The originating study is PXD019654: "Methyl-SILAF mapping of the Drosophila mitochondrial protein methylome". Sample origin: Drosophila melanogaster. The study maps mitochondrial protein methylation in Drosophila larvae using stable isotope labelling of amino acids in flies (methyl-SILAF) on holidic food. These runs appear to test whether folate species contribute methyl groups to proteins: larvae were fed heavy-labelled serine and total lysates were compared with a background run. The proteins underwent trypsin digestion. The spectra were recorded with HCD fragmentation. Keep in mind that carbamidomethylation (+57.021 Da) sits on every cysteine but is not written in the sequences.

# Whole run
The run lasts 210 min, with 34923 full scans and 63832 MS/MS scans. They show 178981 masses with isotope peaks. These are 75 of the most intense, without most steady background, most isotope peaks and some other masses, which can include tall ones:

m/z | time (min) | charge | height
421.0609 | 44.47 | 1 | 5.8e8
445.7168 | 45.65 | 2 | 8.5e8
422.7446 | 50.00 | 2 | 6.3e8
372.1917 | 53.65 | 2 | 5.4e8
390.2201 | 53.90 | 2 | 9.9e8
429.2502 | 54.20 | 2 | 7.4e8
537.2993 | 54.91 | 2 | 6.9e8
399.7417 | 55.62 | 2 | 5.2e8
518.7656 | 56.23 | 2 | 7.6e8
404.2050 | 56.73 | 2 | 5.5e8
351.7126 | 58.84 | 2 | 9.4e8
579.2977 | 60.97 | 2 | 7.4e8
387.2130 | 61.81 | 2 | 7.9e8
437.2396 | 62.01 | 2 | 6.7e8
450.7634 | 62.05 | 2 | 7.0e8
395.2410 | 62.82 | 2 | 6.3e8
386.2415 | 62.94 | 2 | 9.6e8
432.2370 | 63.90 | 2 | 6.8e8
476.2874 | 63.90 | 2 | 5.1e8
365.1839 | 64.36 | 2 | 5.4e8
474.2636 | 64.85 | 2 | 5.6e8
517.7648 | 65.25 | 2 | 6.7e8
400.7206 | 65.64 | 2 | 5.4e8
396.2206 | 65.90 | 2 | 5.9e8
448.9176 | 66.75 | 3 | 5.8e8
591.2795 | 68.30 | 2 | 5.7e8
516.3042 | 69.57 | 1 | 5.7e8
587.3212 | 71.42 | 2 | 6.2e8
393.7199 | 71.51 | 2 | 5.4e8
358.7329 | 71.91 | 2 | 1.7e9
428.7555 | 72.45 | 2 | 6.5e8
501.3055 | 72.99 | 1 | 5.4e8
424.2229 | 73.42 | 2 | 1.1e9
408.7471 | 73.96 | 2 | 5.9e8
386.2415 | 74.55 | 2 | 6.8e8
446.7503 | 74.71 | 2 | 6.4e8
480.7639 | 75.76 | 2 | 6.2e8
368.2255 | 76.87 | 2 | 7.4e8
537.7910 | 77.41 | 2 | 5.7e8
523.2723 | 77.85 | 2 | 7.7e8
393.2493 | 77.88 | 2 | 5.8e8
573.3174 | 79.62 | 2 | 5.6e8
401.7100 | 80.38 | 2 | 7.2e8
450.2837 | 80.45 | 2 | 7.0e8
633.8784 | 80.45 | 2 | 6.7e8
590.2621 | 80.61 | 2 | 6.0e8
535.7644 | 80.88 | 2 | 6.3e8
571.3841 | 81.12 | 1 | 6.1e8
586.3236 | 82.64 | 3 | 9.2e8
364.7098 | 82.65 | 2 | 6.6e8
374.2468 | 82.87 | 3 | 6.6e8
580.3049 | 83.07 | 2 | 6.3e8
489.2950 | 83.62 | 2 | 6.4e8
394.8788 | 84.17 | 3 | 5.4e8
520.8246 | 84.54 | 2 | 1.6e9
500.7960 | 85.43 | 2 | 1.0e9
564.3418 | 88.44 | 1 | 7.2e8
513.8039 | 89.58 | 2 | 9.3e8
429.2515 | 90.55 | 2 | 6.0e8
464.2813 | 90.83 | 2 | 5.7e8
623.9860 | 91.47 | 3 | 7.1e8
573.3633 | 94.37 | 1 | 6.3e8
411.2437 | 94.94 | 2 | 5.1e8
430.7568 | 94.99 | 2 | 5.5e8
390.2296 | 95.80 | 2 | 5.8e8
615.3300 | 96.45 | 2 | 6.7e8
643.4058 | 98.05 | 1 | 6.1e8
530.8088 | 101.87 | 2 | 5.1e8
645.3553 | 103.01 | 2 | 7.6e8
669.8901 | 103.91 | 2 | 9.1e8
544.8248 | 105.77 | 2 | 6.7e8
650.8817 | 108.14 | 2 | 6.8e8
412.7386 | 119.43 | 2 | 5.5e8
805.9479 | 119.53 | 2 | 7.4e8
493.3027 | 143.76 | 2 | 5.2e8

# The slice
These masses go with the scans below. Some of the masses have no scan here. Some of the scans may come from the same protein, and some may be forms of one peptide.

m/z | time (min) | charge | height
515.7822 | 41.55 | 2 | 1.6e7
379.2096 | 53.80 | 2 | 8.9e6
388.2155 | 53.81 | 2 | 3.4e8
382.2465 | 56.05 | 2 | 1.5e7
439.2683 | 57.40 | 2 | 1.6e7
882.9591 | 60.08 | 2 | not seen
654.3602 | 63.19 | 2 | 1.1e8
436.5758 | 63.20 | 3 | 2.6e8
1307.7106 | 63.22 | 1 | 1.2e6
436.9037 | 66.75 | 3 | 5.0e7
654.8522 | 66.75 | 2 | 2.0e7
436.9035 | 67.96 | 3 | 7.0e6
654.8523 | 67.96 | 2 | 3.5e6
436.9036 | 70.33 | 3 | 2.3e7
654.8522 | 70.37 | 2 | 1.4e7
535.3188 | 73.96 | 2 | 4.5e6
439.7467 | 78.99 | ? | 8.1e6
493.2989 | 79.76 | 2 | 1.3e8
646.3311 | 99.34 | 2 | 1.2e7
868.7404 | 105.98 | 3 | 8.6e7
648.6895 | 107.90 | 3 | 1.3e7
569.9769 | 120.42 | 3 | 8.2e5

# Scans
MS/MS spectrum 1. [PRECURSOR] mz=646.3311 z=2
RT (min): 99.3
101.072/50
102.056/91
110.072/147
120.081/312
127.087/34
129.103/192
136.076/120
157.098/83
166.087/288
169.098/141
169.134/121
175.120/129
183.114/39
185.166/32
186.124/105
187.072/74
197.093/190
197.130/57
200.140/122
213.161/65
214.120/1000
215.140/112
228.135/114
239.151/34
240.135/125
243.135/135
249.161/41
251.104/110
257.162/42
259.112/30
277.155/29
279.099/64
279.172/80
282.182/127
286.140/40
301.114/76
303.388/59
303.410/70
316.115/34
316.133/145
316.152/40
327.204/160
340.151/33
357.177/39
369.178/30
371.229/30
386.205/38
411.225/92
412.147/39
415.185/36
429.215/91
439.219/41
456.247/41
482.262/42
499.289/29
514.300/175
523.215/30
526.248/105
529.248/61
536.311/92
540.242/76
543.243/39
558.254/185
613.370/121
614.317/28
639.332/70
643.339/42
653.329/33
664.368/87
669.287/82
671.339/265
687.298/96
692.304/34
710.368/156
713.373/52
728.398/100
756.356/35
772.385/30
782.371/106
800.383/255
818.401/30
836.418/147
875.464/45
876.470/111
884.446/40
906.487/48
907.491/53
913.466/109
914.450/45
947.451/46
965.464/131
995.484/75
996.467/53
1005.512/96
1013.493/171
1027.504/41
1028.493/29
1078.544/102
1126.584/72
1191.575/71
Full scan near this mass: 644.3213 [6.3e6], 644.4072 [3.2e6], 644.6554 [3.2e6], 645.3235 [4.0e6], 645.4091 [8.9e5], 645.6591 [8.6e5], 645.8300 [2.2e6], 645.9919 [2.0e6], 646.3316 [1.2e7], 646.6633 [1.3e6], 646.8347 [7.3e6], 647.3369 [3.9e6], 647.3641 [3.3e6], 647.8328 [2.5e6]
Assigned peaks: [(214.120, "b2"), (120.081, "imm. F"), (166.087, "y1"), (197.093, "b2-NH3"), (1013.493, "b9"), (327.204, "b3"), (836.418, "y7"), (965.464, "y8"), (186.124, "a2"), (1078.544, "y9"), (536.311, "y4"), (102.056, "imm. E"), (664.368, "y5"), (279.172, "y2"), (301.114, "internal GDQ"), (995.484, "b9-H2O"), (1126.584, "b10"), (996.467, "b9-NH3"), (101.072, "imm. Q"), (947.451, "y8-H2O"), (456.247, "b4"), (439.219, "b4-NH3"), (884.446, "b8"), (357.177, "internal NLE"), (386.205, "internal QKE"), (415.185, "internal LEGD"), (756.356, "b7"), (818.401, "y7-H2O"), (371.229, "internal KEL"), (499.289, "internal QKEL")]
First choice: VNLEGDQKELF 0.99
Protein: 10 kDa heat shock protein, mitochondrial (Dmel\CG11267, Q9VU35)

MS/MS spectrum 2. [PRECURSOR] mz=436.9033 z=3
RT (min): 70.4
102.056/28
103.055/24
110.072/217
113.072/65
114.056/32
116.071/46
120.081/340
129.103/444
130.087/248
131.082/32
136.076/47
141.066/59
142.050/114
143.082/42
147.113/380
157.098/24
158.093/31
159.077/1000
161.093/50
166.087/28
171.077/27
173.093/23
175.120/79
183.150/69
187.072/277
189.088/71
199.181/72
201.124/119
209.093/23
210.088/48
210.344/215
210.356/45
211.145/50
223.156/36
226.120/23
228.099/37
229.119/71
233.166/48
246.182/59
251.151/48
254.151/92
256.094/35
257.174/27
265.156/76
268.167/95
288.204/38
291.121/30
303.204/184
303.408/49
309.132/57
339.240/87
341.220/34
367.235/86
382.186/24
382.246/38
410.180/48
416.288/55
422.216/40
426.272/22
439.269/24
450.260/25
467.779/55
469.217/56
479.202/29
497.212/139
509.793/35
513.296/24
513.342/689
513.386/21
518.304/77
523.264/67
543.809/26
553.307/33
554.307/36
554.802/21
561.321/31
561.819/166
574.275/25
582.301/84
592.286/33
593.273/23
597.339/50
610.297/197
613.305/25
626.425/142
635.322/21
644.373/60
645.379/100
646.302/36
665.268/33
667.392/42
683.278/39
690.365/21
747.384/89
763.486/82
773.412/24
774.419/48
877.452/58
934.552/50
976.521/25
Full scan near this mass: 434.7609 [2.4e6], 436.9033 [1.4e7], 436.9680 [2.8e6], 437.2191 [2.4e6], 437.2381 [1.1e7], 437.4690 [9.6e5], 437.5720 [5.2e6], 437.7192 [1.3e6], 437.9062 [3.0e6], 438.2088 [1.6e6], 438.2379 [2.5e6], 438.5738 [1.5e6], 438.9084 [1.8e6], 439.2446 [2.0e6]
Assigned peaks: [(159.077, "a2"), (513.342, "y5"), (129.103, "y1-H2O"), (147.113, "y1"), (187.072, "b2"), (130.087, "y1-NH3"), (110.072, "imm. H"), (303.204, "y3"), (561.819, "y11²⁺"), (626.425, "y6"), (268.167, "internal PIG"), (367.235, "internal PIGV"), (763.486, "y7"), (518.304, "y10²⁺"), (189.088, "internal ST"), (183.150, "internal IP-CO"), (523.264, "b11-H2O²⁺"), (246.182, "y2"), (309.132, "internal GNH"), (416.288, "y4"), (467.779, "y9²⁺"), (161.093, "internal ST-CO"), (211.145, "internal IP"), (597.339, "y12²⁺"), (934.552, "y9"), (410.180, "internal TGNH"), (251.151, "internal HI"), (422.216, "internal GNHI"), (683.278, "b7"), (382.246, "y7²⁺"), (223.156, "internal HI-CO"), (256.094, "b3-H2O"), (509.793, "y10-NH3²⁺"), (553.307, "y11-NH3²⁺"), (665.268, "b7-H2O"), (257.174, "y5²⁺"), (171.077, "internal ST-H2O"), (157.098, "internal GV"), (439.269, "y8²⁺")]
First choice: N[Deamidated]ASTGNHIPIGVK 0.99
Protein: 10 kDa heat shock protein, mitochondrial (Dmel\CG11267, Q9VU35)

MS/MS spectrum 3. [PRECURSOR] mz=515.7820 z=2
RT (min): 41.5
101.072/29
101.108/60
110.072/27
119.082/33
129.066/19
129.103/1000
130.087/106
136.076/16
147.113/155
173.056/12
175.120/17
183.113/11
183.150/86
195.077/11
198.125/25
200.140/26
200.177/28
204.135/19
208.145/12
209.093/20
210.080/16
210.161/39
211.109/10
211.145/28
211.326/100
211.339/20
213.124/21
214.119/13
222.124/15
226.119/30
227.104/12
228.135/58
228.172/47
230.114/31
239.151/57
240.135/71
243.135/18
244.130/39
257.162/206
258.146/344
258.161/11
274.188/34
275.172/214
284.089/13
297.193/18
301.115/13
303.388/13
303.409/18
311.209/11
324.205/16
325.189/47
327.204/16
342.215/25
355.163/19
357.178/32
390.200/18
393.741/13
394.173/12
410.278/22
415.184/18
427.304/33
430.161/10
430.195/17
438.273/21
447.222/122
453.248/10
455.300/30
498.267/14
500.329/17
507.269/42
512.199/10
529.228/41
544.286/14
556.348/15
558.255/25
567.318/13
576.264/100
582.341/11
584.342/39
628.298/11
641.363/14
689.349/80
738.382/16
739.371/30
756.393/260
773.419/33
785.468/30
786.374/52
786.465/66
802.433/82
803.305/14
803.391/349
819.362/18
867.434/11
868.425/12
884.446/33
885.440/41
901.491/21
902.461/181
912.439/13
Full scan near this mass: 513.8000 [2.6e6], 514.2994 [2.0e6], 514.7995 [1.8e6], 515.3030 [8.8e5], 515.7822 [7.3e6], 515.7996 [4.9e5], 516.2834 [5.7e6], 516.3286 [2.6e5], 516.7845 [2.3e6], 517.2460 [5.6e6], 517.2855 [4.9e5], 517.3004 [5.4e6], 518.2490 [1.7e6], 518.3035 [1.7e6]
Assigned peaks: [(129.103, "y1-H2O"), (803.391, "y7"), (258.146, "y2-NH3"), (756.393, "b7"), (275.172, "y2"), (257.162, "y2-H2O"), (902.461, "y8"), (147.113, "y1"), (447.222, "y4"), (130.087, "y1-NH3"), (576.264, "y5"), (689.349, "y6"), (101.108, "a1"), (228.135, "internal NL"), (228.172, "b2"), (325.189, "b3-NH3"), (507.269, "precursor-NH3²⁺"), (885.440, "y8-NH3"), (584.342, "b5"), (210.161, "b2-H2O"), (427.304, "a4"), (884.446, "b8"), (357.178, "internal NLE"), (739.371, "b7-NH3"), (455.300, "b4"), (101.072, "imm. Q"), (200.177, "a2"), (211.145, "b2-NH3"), (200.140, "internal NL-CO"), (558.255, "y5-H2O"), (342.215, "b3"), (438.273, "b4-NH3"), (415.184, "internal LEGD"), (243.135, "internal LE"), (390.200, "y3"), (430.195, "y4-NH3"), (324.205, "b3-H2O"), (738.382, "b7-H2O"), (327.204, "internal VNL"), (556.348, "a5"), (641.363, "b6"), (214.119, "internal VN"), (567.318, "b5-NH3"), (301.115, "internal GDQ"), (173.056, "internal GD"), (430.161, "internal EGDQ")]
First choice: KVNLEGDQK 0.99
Protein: 10 kDa heat shock protein, mitochondrial (Dmel\CG11267, Q9VU35)

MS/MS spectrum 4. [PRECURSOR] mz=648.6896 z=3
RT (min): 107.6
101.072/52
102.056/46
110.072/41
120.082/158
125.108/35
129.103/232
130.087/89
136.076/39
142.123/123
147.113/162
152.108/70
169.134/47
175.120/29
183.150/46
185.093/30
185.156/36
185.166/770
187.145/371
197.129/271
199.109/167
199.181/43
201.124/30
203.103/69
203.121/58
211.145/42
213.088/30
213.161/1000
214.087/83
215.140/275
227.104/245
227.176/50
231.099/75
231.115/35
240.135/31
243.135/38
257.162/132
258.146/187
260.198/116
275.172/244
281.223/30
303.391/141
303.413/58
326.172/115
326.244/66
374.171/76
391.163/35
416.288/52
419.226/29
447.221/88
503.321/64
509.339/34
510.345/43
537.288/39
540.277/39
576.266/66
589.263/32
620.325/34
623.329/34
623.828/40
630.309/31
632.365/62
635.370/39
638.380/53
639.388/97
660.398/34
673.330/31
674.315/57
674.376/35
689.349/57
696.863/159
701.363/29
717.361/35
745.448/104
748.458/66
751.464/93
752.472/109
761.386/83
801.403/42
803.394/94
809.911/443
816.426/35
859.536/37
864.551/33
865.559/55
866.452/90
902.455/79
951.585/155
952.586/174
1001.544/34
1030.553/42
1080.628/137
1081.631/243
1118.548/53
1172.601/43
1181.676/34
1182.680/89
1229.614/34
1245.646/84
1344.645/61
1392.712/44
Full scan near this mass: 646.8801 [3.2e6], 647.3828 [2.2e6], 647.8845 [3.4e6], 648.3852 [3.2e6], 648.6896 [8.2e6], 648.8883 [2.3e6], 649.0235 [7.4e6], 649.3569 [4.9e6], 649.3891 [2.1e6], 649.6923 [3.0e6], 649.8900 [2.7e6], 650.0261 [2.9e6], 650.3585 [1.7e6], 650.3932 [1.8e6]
Relative to scan 3, the neutral mass is about 913.50 Da heavier. Shared peaks include scan 3's y1, y2, y4, y5, y6, y7 and y8.
Assigned peaks: [(213.161, "b2"), (185.166, "a2"), (809.911, "y15²⁺"), (215.140, "internal LE-CO"), (227.104, "internal PE"), (275.172, "y2"), (129.103, "y1-H2O"), (258.146, "y2-NH3"), (199.109, "internal PE-CO"), (147.113, "y1"), (696.863, "y13²⁺"), (120.082, "imm. F"), (257.162, "y2-H2O"), (803.394, "y7"), (866.452, "y16²⁺"), (130.087, "y1-NH3"), (447.221, "y4"), (1245.646, "y12"), (761.386, "y14²⁺"), (902.455, "y8"), (374.171, "internal PEF"), (326.244, "b3"), (576.266, "y5"), (689.349, "y6"), (101.072, "imm. Q"), (227.176, "internal LL"), (102.056, "imm. E"), (183.150, "internal LP-CO"), (1392.712, "y13"), (199.181, "internal LL-CO"), (1030.553, "y9"), (211.145, "internal LP"), (801.403, "y15-NH3²⁺"), (623.828, "y12²⁺ iso1"), (540.277, "y15³⁺"), (243.135, "internal LE"), (391.163, "internal EFGG"), (623.329, "y12²⁺"), (589.263, "internal PEFGGT")]
First choice: VLLPEFGGTKVNLEGDQK 0.99
Protein: 10 kDa heat shock protein, mitochondrial (Dmel\CG11267, Q9VU35)

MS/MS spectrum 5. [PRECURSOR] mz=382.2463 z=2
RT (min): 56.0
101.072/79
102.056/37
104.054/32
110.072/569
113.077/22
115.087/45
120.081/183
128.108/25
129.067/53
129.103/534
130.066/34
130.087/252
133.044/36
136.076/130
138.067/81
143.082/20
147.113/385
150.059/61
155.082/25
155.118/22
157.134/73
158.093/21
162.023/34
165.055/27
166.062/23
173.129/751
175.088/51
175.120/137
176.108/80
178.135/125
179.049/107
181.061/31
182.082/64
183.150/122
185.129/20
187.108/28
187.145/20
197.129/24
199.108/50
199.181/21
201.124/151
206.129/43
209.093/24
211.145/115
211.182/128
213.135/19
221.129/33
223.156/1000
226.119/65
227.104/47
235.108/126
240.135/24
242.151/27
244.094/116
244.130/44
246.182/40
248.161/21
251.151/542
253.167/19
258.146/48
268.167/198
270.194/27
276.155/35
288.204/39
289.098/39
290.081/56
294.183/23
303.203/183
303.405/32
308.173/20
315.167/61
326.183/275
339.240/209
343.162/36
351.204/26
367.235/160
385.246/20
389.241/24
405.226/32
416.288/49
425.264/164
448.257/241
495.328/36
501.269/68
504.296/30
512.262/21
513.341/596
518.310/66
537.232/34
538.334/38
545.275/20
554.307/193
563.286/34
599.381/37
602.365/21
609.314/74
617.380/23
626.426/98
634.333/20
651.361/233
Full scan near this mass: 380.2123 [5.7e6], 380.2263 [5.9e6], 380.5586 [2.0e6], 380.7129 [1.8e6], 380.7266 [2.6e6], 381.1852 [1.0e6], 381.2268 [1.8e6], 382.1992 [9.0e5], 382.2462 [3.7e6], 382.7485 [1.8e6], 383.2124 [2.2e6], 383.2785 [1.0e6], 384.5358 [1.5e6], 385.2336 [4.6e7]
Against scan 2, this peptide measures about 545.21 Da lighter. Recurring here: that scan's y1, y2, y3, y4, y5 and y6.
Assigned peaks: [(223.156, "a2"), (513.341, "y5"), (110.072, "imm. H"), (251.151, "b2"), (129.103, "y1-H2O"), (147.113, "y1"), (130.087, "y1-NH3"), (268.167, "internal PIG"), (303.203, "y3"), (367.235, "internal PIGV"), (626.426, "y6"), (518.310, "b5"), (416.288, "y4"), (246.182, "y2"), (617.380, "b6")]
First choice: HIPIGVK 0.99
Protein: 10 kDa heat shock protein, mitochondrial (Dmel\CG11267, Q9VU35)

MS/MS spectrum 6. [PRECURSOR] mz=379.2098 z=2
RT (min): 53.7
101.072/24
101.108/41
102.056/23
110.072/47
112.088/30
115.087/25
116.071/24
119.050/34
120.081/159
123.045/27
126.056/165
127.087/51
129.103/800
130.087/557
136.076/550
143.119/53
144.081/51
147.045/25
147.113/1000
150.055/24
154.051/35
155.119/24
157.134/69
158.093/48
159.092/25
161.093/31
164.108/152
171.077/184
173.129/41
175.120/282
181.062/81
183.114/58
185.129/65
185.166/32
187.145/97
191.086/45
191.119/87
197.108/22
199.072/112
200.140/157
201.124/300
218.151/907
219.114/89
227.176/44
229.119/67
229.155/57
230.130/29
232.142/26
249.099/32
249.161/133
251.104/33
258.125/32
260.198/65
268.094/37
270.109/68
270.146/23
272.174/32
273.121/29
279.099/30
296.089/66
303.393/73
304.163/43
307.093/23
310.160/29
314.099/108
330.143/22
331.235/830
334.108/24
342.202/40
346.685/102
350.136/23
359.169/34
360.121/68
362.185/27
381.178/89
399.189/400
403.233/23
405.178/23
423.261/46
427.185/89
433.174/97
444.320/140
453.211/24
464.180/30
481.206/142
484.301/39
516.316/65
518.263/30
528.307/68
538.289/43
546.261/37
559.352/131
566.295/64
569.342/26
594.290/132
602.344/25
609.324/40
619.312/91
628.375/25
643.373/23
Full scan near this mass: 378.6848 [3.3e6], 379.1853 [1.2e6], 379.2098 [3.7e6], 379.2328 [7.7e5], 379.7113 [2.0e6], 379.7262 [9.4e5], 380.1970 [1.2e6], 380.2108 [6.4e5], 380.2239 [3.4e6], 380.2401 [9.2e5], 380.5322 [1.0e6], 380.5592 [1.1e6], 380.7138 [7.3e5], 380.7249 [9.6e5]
Assigned peaks: [(147.113, "y1"), (218.151, "y2"), (331.235, "y3"), (129.103, "y1-H2O"), (130.087, "y1-NH3"), (399.189, "a4"), (201.124, "y2-NH3"), (171.077, "a2"), (200.140, "y2-H2O"), (444.320, "y4"), (559.352, "y5"), (199.072, "b2"), (314.099, "b3"), (427.185, "b4"), (181.062, "b2-H2O"), (157.134, "internal LA-CO"), (229.119, "internal DI"), (296.089, "b3-H2O"), (185.129, "internal LA"), (227.176, "internal IL"), (101.108, "imm. K"), (342.202, "internal DIL"), (628.375, "y6"), (102.056, "a1")]
First choice: ES[Dehydrated]DILAK 0.50; or E[Dehydrated]SDILAK 0.40
The fragments leave the site open.
Protein: 10 kDa heat shock protein, mitochondrial (Dmel\CG11267, Q9VU35)

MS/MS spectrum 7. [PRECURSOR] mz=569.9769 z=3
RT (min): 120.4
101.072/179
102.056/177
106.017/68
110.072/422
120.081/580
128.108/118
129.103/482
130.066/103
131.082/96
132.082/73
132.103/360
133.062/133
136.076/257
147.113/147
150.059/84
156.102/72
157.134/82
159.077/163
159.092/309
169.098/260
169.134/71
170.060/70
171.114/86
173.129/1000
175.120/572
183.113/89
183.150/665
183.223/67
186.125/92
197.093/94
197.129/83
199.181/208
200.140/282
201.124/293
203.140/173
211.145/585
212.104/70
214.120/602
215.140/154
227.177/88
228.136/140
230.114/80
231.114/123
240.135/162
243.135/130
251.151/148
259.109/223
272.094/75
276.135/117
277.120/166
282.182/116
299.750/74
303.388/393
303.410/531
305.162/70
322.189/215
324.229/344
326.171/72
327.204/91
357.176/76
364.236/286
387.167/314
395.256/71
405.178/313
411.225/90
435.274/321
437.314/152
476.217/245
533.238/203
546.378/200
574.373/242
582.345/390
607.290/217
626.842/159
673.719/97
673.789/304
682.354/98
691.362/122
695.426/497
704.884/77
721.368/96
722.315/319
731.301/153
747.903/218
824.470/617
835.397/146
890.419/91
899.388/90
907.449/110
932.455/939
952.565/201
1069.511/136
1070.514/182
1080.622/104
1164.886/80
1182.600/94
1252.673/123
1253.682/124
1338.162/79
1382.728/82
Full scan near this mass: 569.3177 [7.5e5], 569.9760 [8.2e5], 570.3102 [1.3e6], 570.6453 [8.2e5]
Relative to scan 1, the neutral mass is about 416.26 Da heavier. The peaks in common include scan 1's b2 and b3. Moved by the same mass: that scan's y1 to 582.345 (y4 here), y2 to 695.426 (y5 here), y4 to 952.565 (y7 here), y5 to 1080.622 (y8 here), y7 to 1252.673 (y10 here).
Assigned peaks: [(824.470, "y6"), (214.120, "b2"), (120.081, "imm. F"), (175.120, "y1"), (695.426, "y5"), (582.345, "y4"), (435.274, "y3"), (747.903, "y12²⁺"), (322.189, "y2"), (952.565, "y7"), (101.072, "imm. Q"), (102.056, "imm. E"), (626.842, "y10²⁺"), (1253.682, "y10 iso1"), (1252.673, "y10"), (691.362, "y11²⁺"), (1080.622, "y8"), (682.354, "y11-H2O²⁺"), (197.093, "b2-NH3"), (186.125, "a2"), (327.204, "b3"), (357.176, "internal NLE"), (305.162, "y2-NH3")]
First choice: VNLEGDQKELFLFR 0.99
Protein: 10 kDa heat shock protein, mitochondrial (Dmel\CG11267, Q9VU35)

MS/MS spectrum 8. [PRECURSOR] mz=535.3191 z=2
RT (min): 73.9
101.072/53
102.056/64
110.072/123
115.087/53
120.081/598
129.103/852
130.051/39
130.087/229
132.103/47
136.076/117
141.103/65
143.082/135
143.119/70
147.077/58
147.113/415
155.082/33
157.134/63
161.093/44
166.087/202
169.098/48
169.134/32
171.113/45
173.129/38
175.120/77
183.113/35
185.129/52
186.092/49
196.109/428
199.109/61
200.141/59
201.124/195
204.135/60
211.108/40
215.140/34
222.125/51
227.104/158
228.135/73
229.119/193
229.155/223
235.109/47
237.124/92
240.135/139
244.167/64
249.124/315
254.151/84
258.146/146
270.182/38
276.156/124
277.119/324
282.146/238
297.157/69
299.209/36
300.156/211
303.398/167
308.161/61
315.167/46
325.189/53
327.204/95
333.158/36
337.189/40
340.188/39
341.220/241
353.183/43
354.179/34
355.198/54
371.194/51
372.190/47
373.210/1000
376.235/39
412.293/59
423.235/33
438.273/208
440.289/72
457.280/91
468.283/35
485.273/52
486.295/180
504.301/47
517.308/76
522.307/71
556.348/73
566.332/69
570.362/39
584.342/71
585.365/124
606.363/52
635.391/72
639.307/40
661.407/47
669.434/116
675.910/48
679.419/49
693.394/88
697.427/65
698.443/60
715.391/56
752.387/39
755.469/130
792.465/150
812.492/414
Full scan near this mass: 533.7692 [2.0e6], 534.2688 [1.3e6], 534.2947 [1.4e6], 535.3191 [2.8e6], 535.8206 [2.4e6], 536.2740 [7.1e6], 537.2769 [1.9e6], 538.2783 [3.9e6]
Assigned peaks: [(373.210, "y3"), (129.103, "y1-H2O"), (147.113, "y1"), (812.492, "y8"), (130.087, "y1-NH3"), (486.295, "y4"), (258.146, "b2"), (240.135, "b2-H2O"), (755.469, "y7"), (585.365, "y5"), (276.156, "y2"), (669.434, "a7"), (327.204, "internal GGIV"), (457.280, "a5"), (556.348, "a6"), (228.135, "internal GGI"), (584.342, "b6"), (297.157, "b3-H2O"), (566.332, "b6-H2O"), (697.427, "b7"), (102.056, "a1"), (698.443, "y6"), (355.198, "y3-H2O"), (485.273, "b5"), (679.419, "b7-H2O"), (372.190, "b4"), (315.167, "b3"), (340.188, "internal LPE"), (130.051, "b1"), (270.182, "internal GIV"), (468.283, "y4-H2O"), (354.179, "b4-H2O")]
First choice: [Formyl]-TKGGIVLPEK 0.90
Protein: 10 kDa heat shock protein, mitochondrial (Dmel\CG11267, Q9VU35)

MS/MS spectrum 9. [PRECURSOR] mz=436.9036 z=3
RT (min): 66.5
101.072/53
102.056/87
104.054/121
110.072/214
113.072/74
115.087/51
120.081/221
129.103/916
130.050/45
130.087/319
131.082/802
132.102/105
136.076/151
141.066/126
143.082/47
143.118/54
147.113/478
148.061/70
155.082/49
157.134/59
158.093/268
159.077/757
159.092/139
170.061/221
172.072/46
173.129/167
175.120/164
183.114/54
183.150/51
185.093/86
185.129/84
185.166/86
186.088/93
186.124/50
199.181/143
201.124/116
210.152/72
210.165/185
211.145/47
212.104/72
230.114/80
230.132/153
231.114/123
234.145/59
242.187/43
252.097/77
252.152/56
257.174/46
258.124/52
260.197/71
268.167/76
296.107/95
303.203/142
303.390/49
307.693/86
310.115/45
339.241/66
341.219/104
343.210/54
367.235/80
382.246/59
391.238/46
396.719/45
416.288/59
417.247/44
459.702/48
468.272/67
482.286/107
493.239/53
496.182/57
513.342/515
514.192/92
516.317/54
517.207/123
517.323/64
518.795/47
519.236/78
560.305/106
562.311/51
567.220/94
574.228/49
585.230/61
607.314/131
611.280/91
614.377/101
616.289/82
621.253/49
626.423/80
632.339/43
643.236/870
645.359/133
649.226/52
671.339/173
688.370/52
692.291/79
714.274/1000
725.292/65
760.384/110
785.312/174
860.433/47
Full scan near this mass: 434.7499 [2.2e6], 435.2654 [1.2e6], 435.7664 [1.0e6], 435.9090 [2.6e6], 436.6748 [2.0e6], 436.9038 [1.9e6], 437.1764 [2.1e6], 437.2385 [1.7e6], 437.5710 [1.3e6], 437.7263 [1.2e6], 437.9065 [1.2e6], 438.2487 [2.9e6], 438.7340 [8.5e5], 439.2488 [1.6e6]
The same precursor as scan 2, but 4 min earlier. A modification may sit on another residue here, which would move the fragments between the two sites. Recurring here: scan 2's y1, y3, y4, y5, y5²⁺, y6 and y7²⁺.
Assigned peaks: [(129.103, "y1-H2O"), (513.342, "y5"), (147.113, "y1"), (130.087, "y1-NH3"), (158.093, "a2"), (110.072, "imm. H"), (303.203, "y3"), (186.088, "b2"), (626.423, "y6"), (468.272, "y9²⁺"), (382.246, "y7²⁺"), (416.288, "y4"), (562.311, "y11²⁺"), (518.795, "y10²⁺"), (257.174, "y5²⁺")]
First choice: NASTGN[Deamidated]HIPIGVK 0.95
Protein: 10 kDa heat shock protein, mitochondrial (Dmel\CG11267, Q9VU35)

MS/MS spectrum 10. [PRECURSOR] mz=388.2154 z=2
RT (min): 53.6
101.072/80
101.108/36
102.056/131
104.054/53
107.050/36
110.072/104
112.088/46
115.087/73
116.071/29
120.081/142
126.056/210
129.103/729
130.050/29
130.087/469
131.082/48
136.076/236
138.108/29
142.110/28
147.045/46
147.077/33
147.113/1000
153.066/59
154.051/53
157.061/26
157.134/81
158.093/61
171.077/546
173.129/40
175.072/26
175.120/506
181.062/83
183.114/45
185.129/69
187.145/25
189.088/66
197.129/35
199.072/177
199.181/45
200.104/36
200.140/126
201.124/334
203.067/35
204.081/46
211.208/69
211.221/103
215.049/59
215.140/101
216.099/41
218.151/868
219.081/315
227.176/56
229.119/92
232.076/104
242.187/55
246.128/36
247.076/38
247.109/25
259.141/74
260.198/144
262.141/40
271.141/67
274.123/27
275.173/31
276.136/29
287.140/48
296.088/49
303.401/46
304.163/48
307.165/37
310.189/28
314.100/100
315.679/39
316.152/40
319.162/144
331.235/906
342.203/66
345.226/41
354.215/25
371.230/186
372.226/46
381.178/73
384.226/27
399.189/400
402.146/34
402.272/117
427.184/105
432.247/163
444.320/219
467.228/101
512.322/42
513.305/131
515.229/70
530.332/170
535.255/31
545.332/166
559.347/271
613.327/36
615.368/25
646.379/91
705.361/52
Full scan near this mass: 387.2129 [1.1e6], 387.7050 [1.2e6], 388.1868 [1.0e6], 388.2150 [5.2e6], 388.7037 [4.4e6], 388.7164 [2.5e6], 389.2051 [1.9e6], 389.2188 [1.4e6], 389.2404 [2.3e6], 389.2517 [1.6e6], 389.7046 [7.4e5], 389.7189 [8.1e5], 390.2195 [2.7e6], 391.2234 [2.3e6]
Assigned peaks: [(147.113, "y1"), (331.235, "y3"), (218.151, "y2"), (129.103, "y1-H2O"), (130.087, "y1-NH3"), (201.124, "y2-NH3"), (559.347, "y5"), (444.320, "y4"), (199.072, "b2-H2O"), (102.056, "a1"), (200.140, "y2-H2O"), (427.184, "b4-H2O"), (314.100, "b3-H2O"), (646.379, "y6"), (342.203, "internal DIL"), (189.088, "a2"), (316.152, "internal SDI"), (101.108, "imm. K")]
First choice: ESDILAK 0.98
Protein: 10 kDa heat shock protein, mitochondrial (Dmel\CG11267, Q9VU35)

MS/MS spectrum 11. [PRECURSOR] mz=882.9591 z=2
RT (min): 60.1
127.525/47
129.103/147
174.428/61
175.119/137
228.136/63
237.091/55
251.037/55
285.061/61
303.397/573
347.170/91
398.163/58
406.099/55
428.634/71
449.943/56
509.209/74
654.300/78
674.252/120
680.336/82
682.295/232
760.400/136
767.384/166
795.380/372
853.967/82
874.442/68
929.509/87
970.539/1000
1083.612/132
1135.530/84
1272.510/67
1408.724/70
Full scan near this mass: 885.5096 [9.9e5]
Assigned peaks: [(970.539, "y9"), (795.380, "b8"), (682.295, "b7"), (767.384, "a8"), (175.119, "y1"), (760.400, "y7"), (347.170, "y3"), (654.300, "a7"), (874.442, "precursor-NH3²⁺")]
First choice: NASTGNHIPIGVKEGDR 0.90
Protein: 10 kDa heat shock protein, mitochondrial (Dmel\CG11267, Q9VU35)

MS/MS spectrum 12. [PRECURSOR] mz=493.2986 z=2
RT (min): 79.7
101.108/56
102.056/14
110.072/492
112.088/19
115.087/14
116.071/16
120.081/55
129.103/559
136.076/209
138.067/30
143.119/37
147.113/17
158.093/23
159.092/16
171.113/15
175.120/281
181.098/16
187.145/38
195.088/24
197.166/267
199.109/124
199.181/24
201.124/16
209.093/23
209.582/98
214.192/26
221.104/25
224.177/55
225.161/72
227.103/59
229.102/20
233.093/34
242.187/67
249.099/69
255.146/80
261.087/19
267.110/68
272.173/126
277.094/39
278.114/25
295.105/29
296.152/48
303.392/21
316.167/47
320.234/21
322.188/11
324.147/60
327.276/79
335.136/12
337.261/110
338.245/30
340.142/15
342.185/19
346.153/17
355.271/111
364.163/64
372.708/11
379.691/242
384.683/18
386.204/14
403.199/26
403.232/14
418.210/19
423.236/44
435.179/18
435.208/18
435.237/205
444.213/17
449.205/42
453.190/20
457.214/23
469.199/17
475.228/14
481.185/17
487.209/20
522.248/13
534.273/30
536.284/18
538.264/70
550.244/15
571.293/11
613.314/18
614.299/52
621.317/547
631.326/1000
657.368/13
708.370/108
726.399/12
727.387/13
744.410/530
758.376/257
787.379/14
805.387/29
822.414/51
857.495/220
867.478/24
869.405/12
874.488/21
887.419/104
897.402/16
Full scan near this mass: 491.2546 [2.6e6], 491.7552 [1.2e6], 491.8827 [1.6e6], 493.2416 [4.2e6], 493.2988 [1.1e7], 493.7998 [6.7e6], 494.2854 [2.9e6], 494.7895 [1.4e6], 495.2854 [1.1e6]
Assigned peaks: [(631.326, "y5"), (744.410, "y6"), (175.120, "y1"), (857.495, "y7"), (355.271, "b3"), (337.261, "b3-H2O"), (327.276, "a3"), (225.161, "b2-NH3"), (242.187, "b2"), (101.108, "a1"), (224.177, "b2-H2O"), (614.299, "y5-NH3"), (316.167, "y5²⁺"), (338.245, "b3-NH3"), (534.273, "y4"), (214.192, "a2"), (457.214, "internal PMLD"), (158.093, "y1-NH3"), (112.088, "imm. R-NH3"), (342.185, "internal IPM"), (613.314, "y5-H2O"), (386.204, "y3-NH3"), (403.232, "y3"), (727.387, "y6-NH3"), (726.399, "y6-H2O"), (372.708, "y6²⁺")]
First choice: KIIPMLDR 0.99
Protein: 10 kDa heat shock protein, mitochondrial (Dmel\CG11267, Q9VU35)

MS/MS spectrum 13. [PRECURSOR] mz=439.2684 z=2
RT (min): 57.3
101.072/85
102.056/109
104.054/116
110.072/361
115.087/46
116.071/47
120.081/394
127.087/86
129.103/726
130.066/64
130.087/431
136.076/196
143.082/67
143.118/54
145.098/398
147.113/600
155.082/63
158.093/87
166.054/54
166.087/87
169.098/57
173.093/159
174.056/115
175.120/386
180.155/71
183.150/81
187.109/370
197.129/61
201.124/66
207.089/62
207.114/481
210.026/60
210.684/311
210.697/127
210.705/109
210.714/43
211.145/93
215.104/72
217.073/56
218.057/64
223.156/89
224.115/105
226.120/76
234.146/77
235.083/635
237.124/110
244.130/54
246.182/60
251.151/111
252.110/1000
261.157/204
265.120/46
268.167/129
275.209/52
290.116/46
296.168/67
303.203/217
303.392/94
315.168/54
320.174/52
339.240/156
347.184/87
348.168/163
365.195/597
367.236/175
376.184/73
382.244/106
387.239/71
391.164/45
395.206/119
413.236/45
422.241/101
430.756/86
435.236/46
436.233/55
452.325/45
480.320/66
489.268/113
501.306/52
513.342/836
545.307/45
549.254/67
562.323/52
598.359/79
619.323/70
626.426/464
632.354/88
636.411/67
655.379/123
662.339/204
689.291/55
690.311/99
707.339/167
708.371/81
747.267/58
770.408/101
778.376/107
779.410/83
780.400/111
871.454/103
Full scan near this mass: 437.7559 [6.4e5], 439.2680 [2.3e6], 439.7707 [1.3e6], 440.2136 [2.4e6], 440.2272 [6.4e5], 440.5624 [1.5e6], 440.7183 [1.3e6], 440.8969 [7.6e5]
Compared with scan 5, this peptide measures about 114.04 Da heavier. Recurring here: scan 5's y1, y2, y3, y5 and y6. Shifted by that mass: that scan's b2 to 365.195 (b3 here), b5 to 632.354 (b6 here).
Assigned peaks: [(252.110, "b2"), (513.342, "y5"), (129.103, "y1-H2O"), (235.083, "b2-NH3"), (147.113, "y1"), (365.195, "b3"), (626.426, "y6"), (130.087, "y1-NH3"), (110.072, "imm. H"), (303.203, "y3"), (367.236, "internal PIGV"), (348.168, "b3-NH3"), (268.167, "internal PIG"), (382.244, "y7²⁺"), (224.115, "a2"), (632.354, "b6"), (347.184, "b3-H2O"), (430.756, "precursor-NH3²⁺"), (246.182, "y2")]
First choice: NHIPIGVK 0.99
Protein: 10 kDa heat shock protein, mitochondrial (Dmel\CG11267, Q9VU35)

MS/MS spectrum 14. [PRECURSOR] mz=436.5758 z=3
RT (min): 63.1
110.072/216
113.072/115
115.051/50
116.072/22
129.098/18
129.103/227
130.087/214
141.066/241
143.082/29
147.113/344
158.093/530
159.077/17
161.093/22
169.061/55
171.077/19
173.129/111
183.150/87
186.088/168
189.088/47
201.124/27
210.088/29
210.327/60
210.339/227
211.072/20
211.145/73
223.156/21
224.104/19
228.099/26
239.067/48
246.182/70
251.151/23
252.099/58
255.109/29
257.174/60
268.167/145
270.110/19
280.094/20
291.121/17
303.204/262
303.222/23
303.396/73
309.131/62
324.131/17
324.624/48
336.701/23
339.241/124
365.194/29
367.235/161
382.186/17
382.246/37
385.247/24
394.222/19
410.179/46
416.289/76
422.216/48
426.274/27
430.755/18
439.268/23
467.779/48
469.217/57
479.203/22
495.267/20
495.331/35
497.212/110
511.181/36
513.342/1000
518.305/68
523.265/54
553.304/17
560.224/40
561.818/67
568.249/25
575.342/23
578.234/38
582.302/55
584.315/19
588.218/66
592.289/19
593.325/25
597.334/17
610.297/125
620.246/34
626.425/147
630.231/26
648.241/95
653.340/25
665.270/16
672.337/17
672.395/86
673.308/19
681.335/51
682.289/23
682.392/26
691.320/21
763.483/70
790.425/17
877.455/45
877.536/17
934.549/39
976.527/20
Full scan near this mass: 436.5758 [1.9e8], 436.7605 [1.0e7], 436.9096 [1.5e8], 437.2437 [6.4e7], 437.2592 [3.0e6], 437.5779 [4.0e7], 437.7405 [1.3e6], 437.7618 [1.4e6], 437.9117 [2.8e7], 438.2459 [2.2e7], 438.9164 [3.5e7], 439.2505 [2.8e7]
Against scan 2, the neutral mass is about 0.98 Da lighter. Recurring here: scan 2's y7, y7²⁺, y8²⁺, y9, y9²⁺, y10²⁺, y11²⁺ and y12²⁺. Moved by the same mass: that scan's b2 to 186.088, b7 to 682.289.
Assigned peaks: [(513.342, "y5"), (158.093, "a2"), (147.113, "y1"), (303.204, "y3"), (141.066, "internal AS-H2O"), (129.103, "y1-H2O"), (110.072, "imm. H"), (130.087, "y1-NH3"), (186.088, "b2"), (367.235, "internal PIGV"), (626.425, "y6"), (268.167, "internal PIG"), (183.150, "internal IP-CO"), (416.289, "y4"), (211.145, "internal IP"), (246.182, "y2"), (763.483, "y7"), (518.305, "y10²⁺"), (561.818, "y11²⁺"), (309.131, "internal GNH"), (257.174, "y5²⁺"), (169.061, "b2-NH3"), (422.216, "internal GNHI"), (467.779, "y9²⁺"), (189.088, "internal ST"), (410.179, "internal TGNH"), (934.549, "y9"), (382.246, "y7²⁺"), (255.109, "b3-H2O"), (365.194, "internal NHI"), (682.289, "b7"), (251.151, "internal HI"), (439.268, "y8²⁺"), (161.093, "internal ST-CO"), (223.156, "internal HI-CO"), (171.077, "internal ST-H2O"), (430.755, "y8-NH3²⁺"), (877.536, "y8"), (159.077, "internal AS"), (553.304, "y11-NH3²⁺"), (597.334, "y12²⁺"), (665.270, "b7-NH3")]
First choice: NASTGNHIPIGVK 0.99
Protein: 10 kDa heat shock protein, mitochondrial (Dmel\CG11267, Q9VU35)

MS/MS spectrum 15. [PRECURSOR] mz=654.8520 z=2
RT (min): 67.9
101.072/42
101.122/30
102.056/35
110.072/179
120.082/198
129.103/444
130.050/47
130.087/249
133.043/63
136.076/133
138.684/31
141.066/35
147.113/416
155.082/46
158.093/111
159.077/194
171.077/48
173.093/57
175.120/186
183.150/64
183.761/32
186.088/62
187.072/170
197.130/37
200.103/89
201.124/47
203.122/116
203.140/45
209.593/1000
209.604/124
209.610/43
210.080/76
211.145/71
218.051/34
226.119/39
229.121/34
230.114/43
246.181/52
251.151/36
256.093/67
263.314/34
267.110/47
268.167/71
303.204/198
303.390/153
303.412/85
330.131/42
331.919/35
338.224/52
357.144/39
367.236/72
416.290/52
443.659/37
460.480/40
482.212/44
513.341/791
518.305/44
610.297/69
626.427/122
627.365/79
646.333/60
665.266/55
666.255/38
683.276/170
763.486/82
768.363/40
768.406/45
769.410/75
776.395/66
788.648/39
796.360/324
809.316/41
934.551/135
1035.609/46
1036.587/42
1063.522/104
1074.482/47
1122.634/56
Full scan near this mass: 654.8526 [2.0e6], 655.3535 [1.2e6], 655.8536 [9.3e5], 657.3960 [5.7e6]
Same neutral mass as scan 9, at another charge. A modification may sit on another residue here, which would move the fragments between the two sites. The peaks in common include scan 9's y1, y3, y4, y5 and y6.
Assigned peaks: [(513.341, "y5"), (129.103, "y1-H2O"), (147.113, "y1"), (796.360, "b8"), (130.087, "y1-NH3"), (303.204, "y3"), (159.077, "a2"), (110.072, "imm. H"), (683.276, "b7"), (187.072, "b2"), (934.551, "y9"), (626.427, "y6"), (1063.522, "b11"), (763.486, "y7"), (367.236, "internal PIGV"), (268.167, "internal PIG"), (211.145, "internal IP"), (256.093, "b3-H2O"), (183.150, "internal IP-CO"), (646.333, "precursor-NH3²⁺"), (1122.634, "y11"), (665.266, "b7-H2O"), (416.290, "y4"), (246.181, "y2"), (1035.609, "y10"), (518.305, "y10²⁺"), (768.363, "a8"), (357.144, "b4-H2O"), (666.255, "b7-NH3"), (251.151, "internal HI")]
First choice: N[Deamidated]ASTGNHIPIGVK 0.99
Protein: 10 kDa heat shock protein, mitochondrial (Dmel\CG11267, Q9VU35)

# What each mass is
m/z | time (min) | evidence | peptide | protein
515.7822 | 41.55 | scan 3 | KVNLEGDQK | 10 kDa heat shock protein, mitochondrial (Q9VU35)
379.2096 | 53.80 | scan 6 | ES[Dehydrated]DILAK (site uncertain) | 10 kDa heat shock protein, mitochondrial (Q9VU35)
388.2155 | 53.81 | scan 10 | ESDILAK | 10 kDa heat shock protein, mitochondrial (Q9VU35)
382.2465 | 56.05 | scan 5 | HIPIGVK | 10 kDa heat shock protein, mitochondrial (Q9VU35)
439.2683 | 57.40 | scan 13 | NHIPIGVK | 10 kDa heat shock protein, mitochondrial (Q9VU35)
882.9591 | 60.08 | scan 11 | NASTGNHIPIGVKEGDR | 10 kDa heat shock protein, mitochondrial (Q9VU35)
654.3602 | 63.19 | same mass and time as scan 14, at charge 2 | NASTGNHIPIGVK | 10 kDa heat shock protein, mitochondrial (Q9VU35)
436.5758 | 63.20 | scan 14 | NASTGNHIPIGVK | 10 kDa heat shock protein, mitochondrial (Q9VU35)
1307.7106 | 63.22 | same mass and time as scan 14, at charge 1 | NASTGNHIPIGVK | 10 kDa heat shock protein, mitochondrial (Q9VU35)
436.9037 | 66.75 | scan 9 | NASTGN[Deamidated]HIPIGVK | 10 kDa heat shock protein, mitochondrial (Q9VU35)
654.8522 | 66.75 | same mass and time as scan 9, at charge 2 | NASTGN[Deamidated]HIPIGVK | 10 kDa heat shock protein, mitochondrial (Q9VU35)
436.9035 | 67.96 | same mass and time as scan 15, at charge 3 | N[Deamidated]ASTGNHIPIGVK | 10 kDa heat shock protein, mitochondrial (Q9VU35)
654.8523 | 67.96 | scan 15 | N[Deamidated]ASTGNHIPIGVK | 10 kDa heat shock protein, mitochondrial (Q9VU35)
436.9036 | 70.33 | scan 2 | N[Deamidated]ASTGNHIPIGVK | 10 kDa heat shock protein, mitochondrial (Q9VU35)
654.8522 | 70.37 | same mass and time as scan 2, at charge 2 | N[Deamidated]ASTGNHIPIGVK | 10 kDa heat shock protein, mitochondrial (Q9VU35)
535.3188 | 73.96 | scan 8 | [Formyl]-TKGGIVLPEK | 10 kDa heat shock protein, mitochondrial (Q9VU35)
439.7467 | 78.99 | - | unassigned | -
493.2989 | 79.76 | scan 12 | KIIPMLDR | 10 kDa heat shock protein, mitochondrial (Q9VU35)
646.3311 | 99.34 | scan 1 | VNLEGDQKELF | 10 kDa heat shock protein, mitochondrial (Q9VU35)
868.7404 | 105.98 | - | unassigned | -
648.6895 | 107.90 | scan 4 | VLLPEFGGTKVNLEGDQK | 10 kDa heat shock protein, mitochondrial (Q9VU35)
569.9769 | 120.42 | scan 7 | VNLEGDQKELFLFR | 10 kDa heat shock protein, mitochondrial (Q9VU35)

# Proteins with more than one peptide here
- Scans 1, 2, 3, 4, 5, 6, 7, 8, 9, 10, 11, 12, 13, 14 and 15: 11 peptides of 10 kDa heat shock protein, mitochondrial (Dmel\CG11267, Q9VU35). These scans cover residues 7-14, 26-35 and 54-101 of its 103 residues.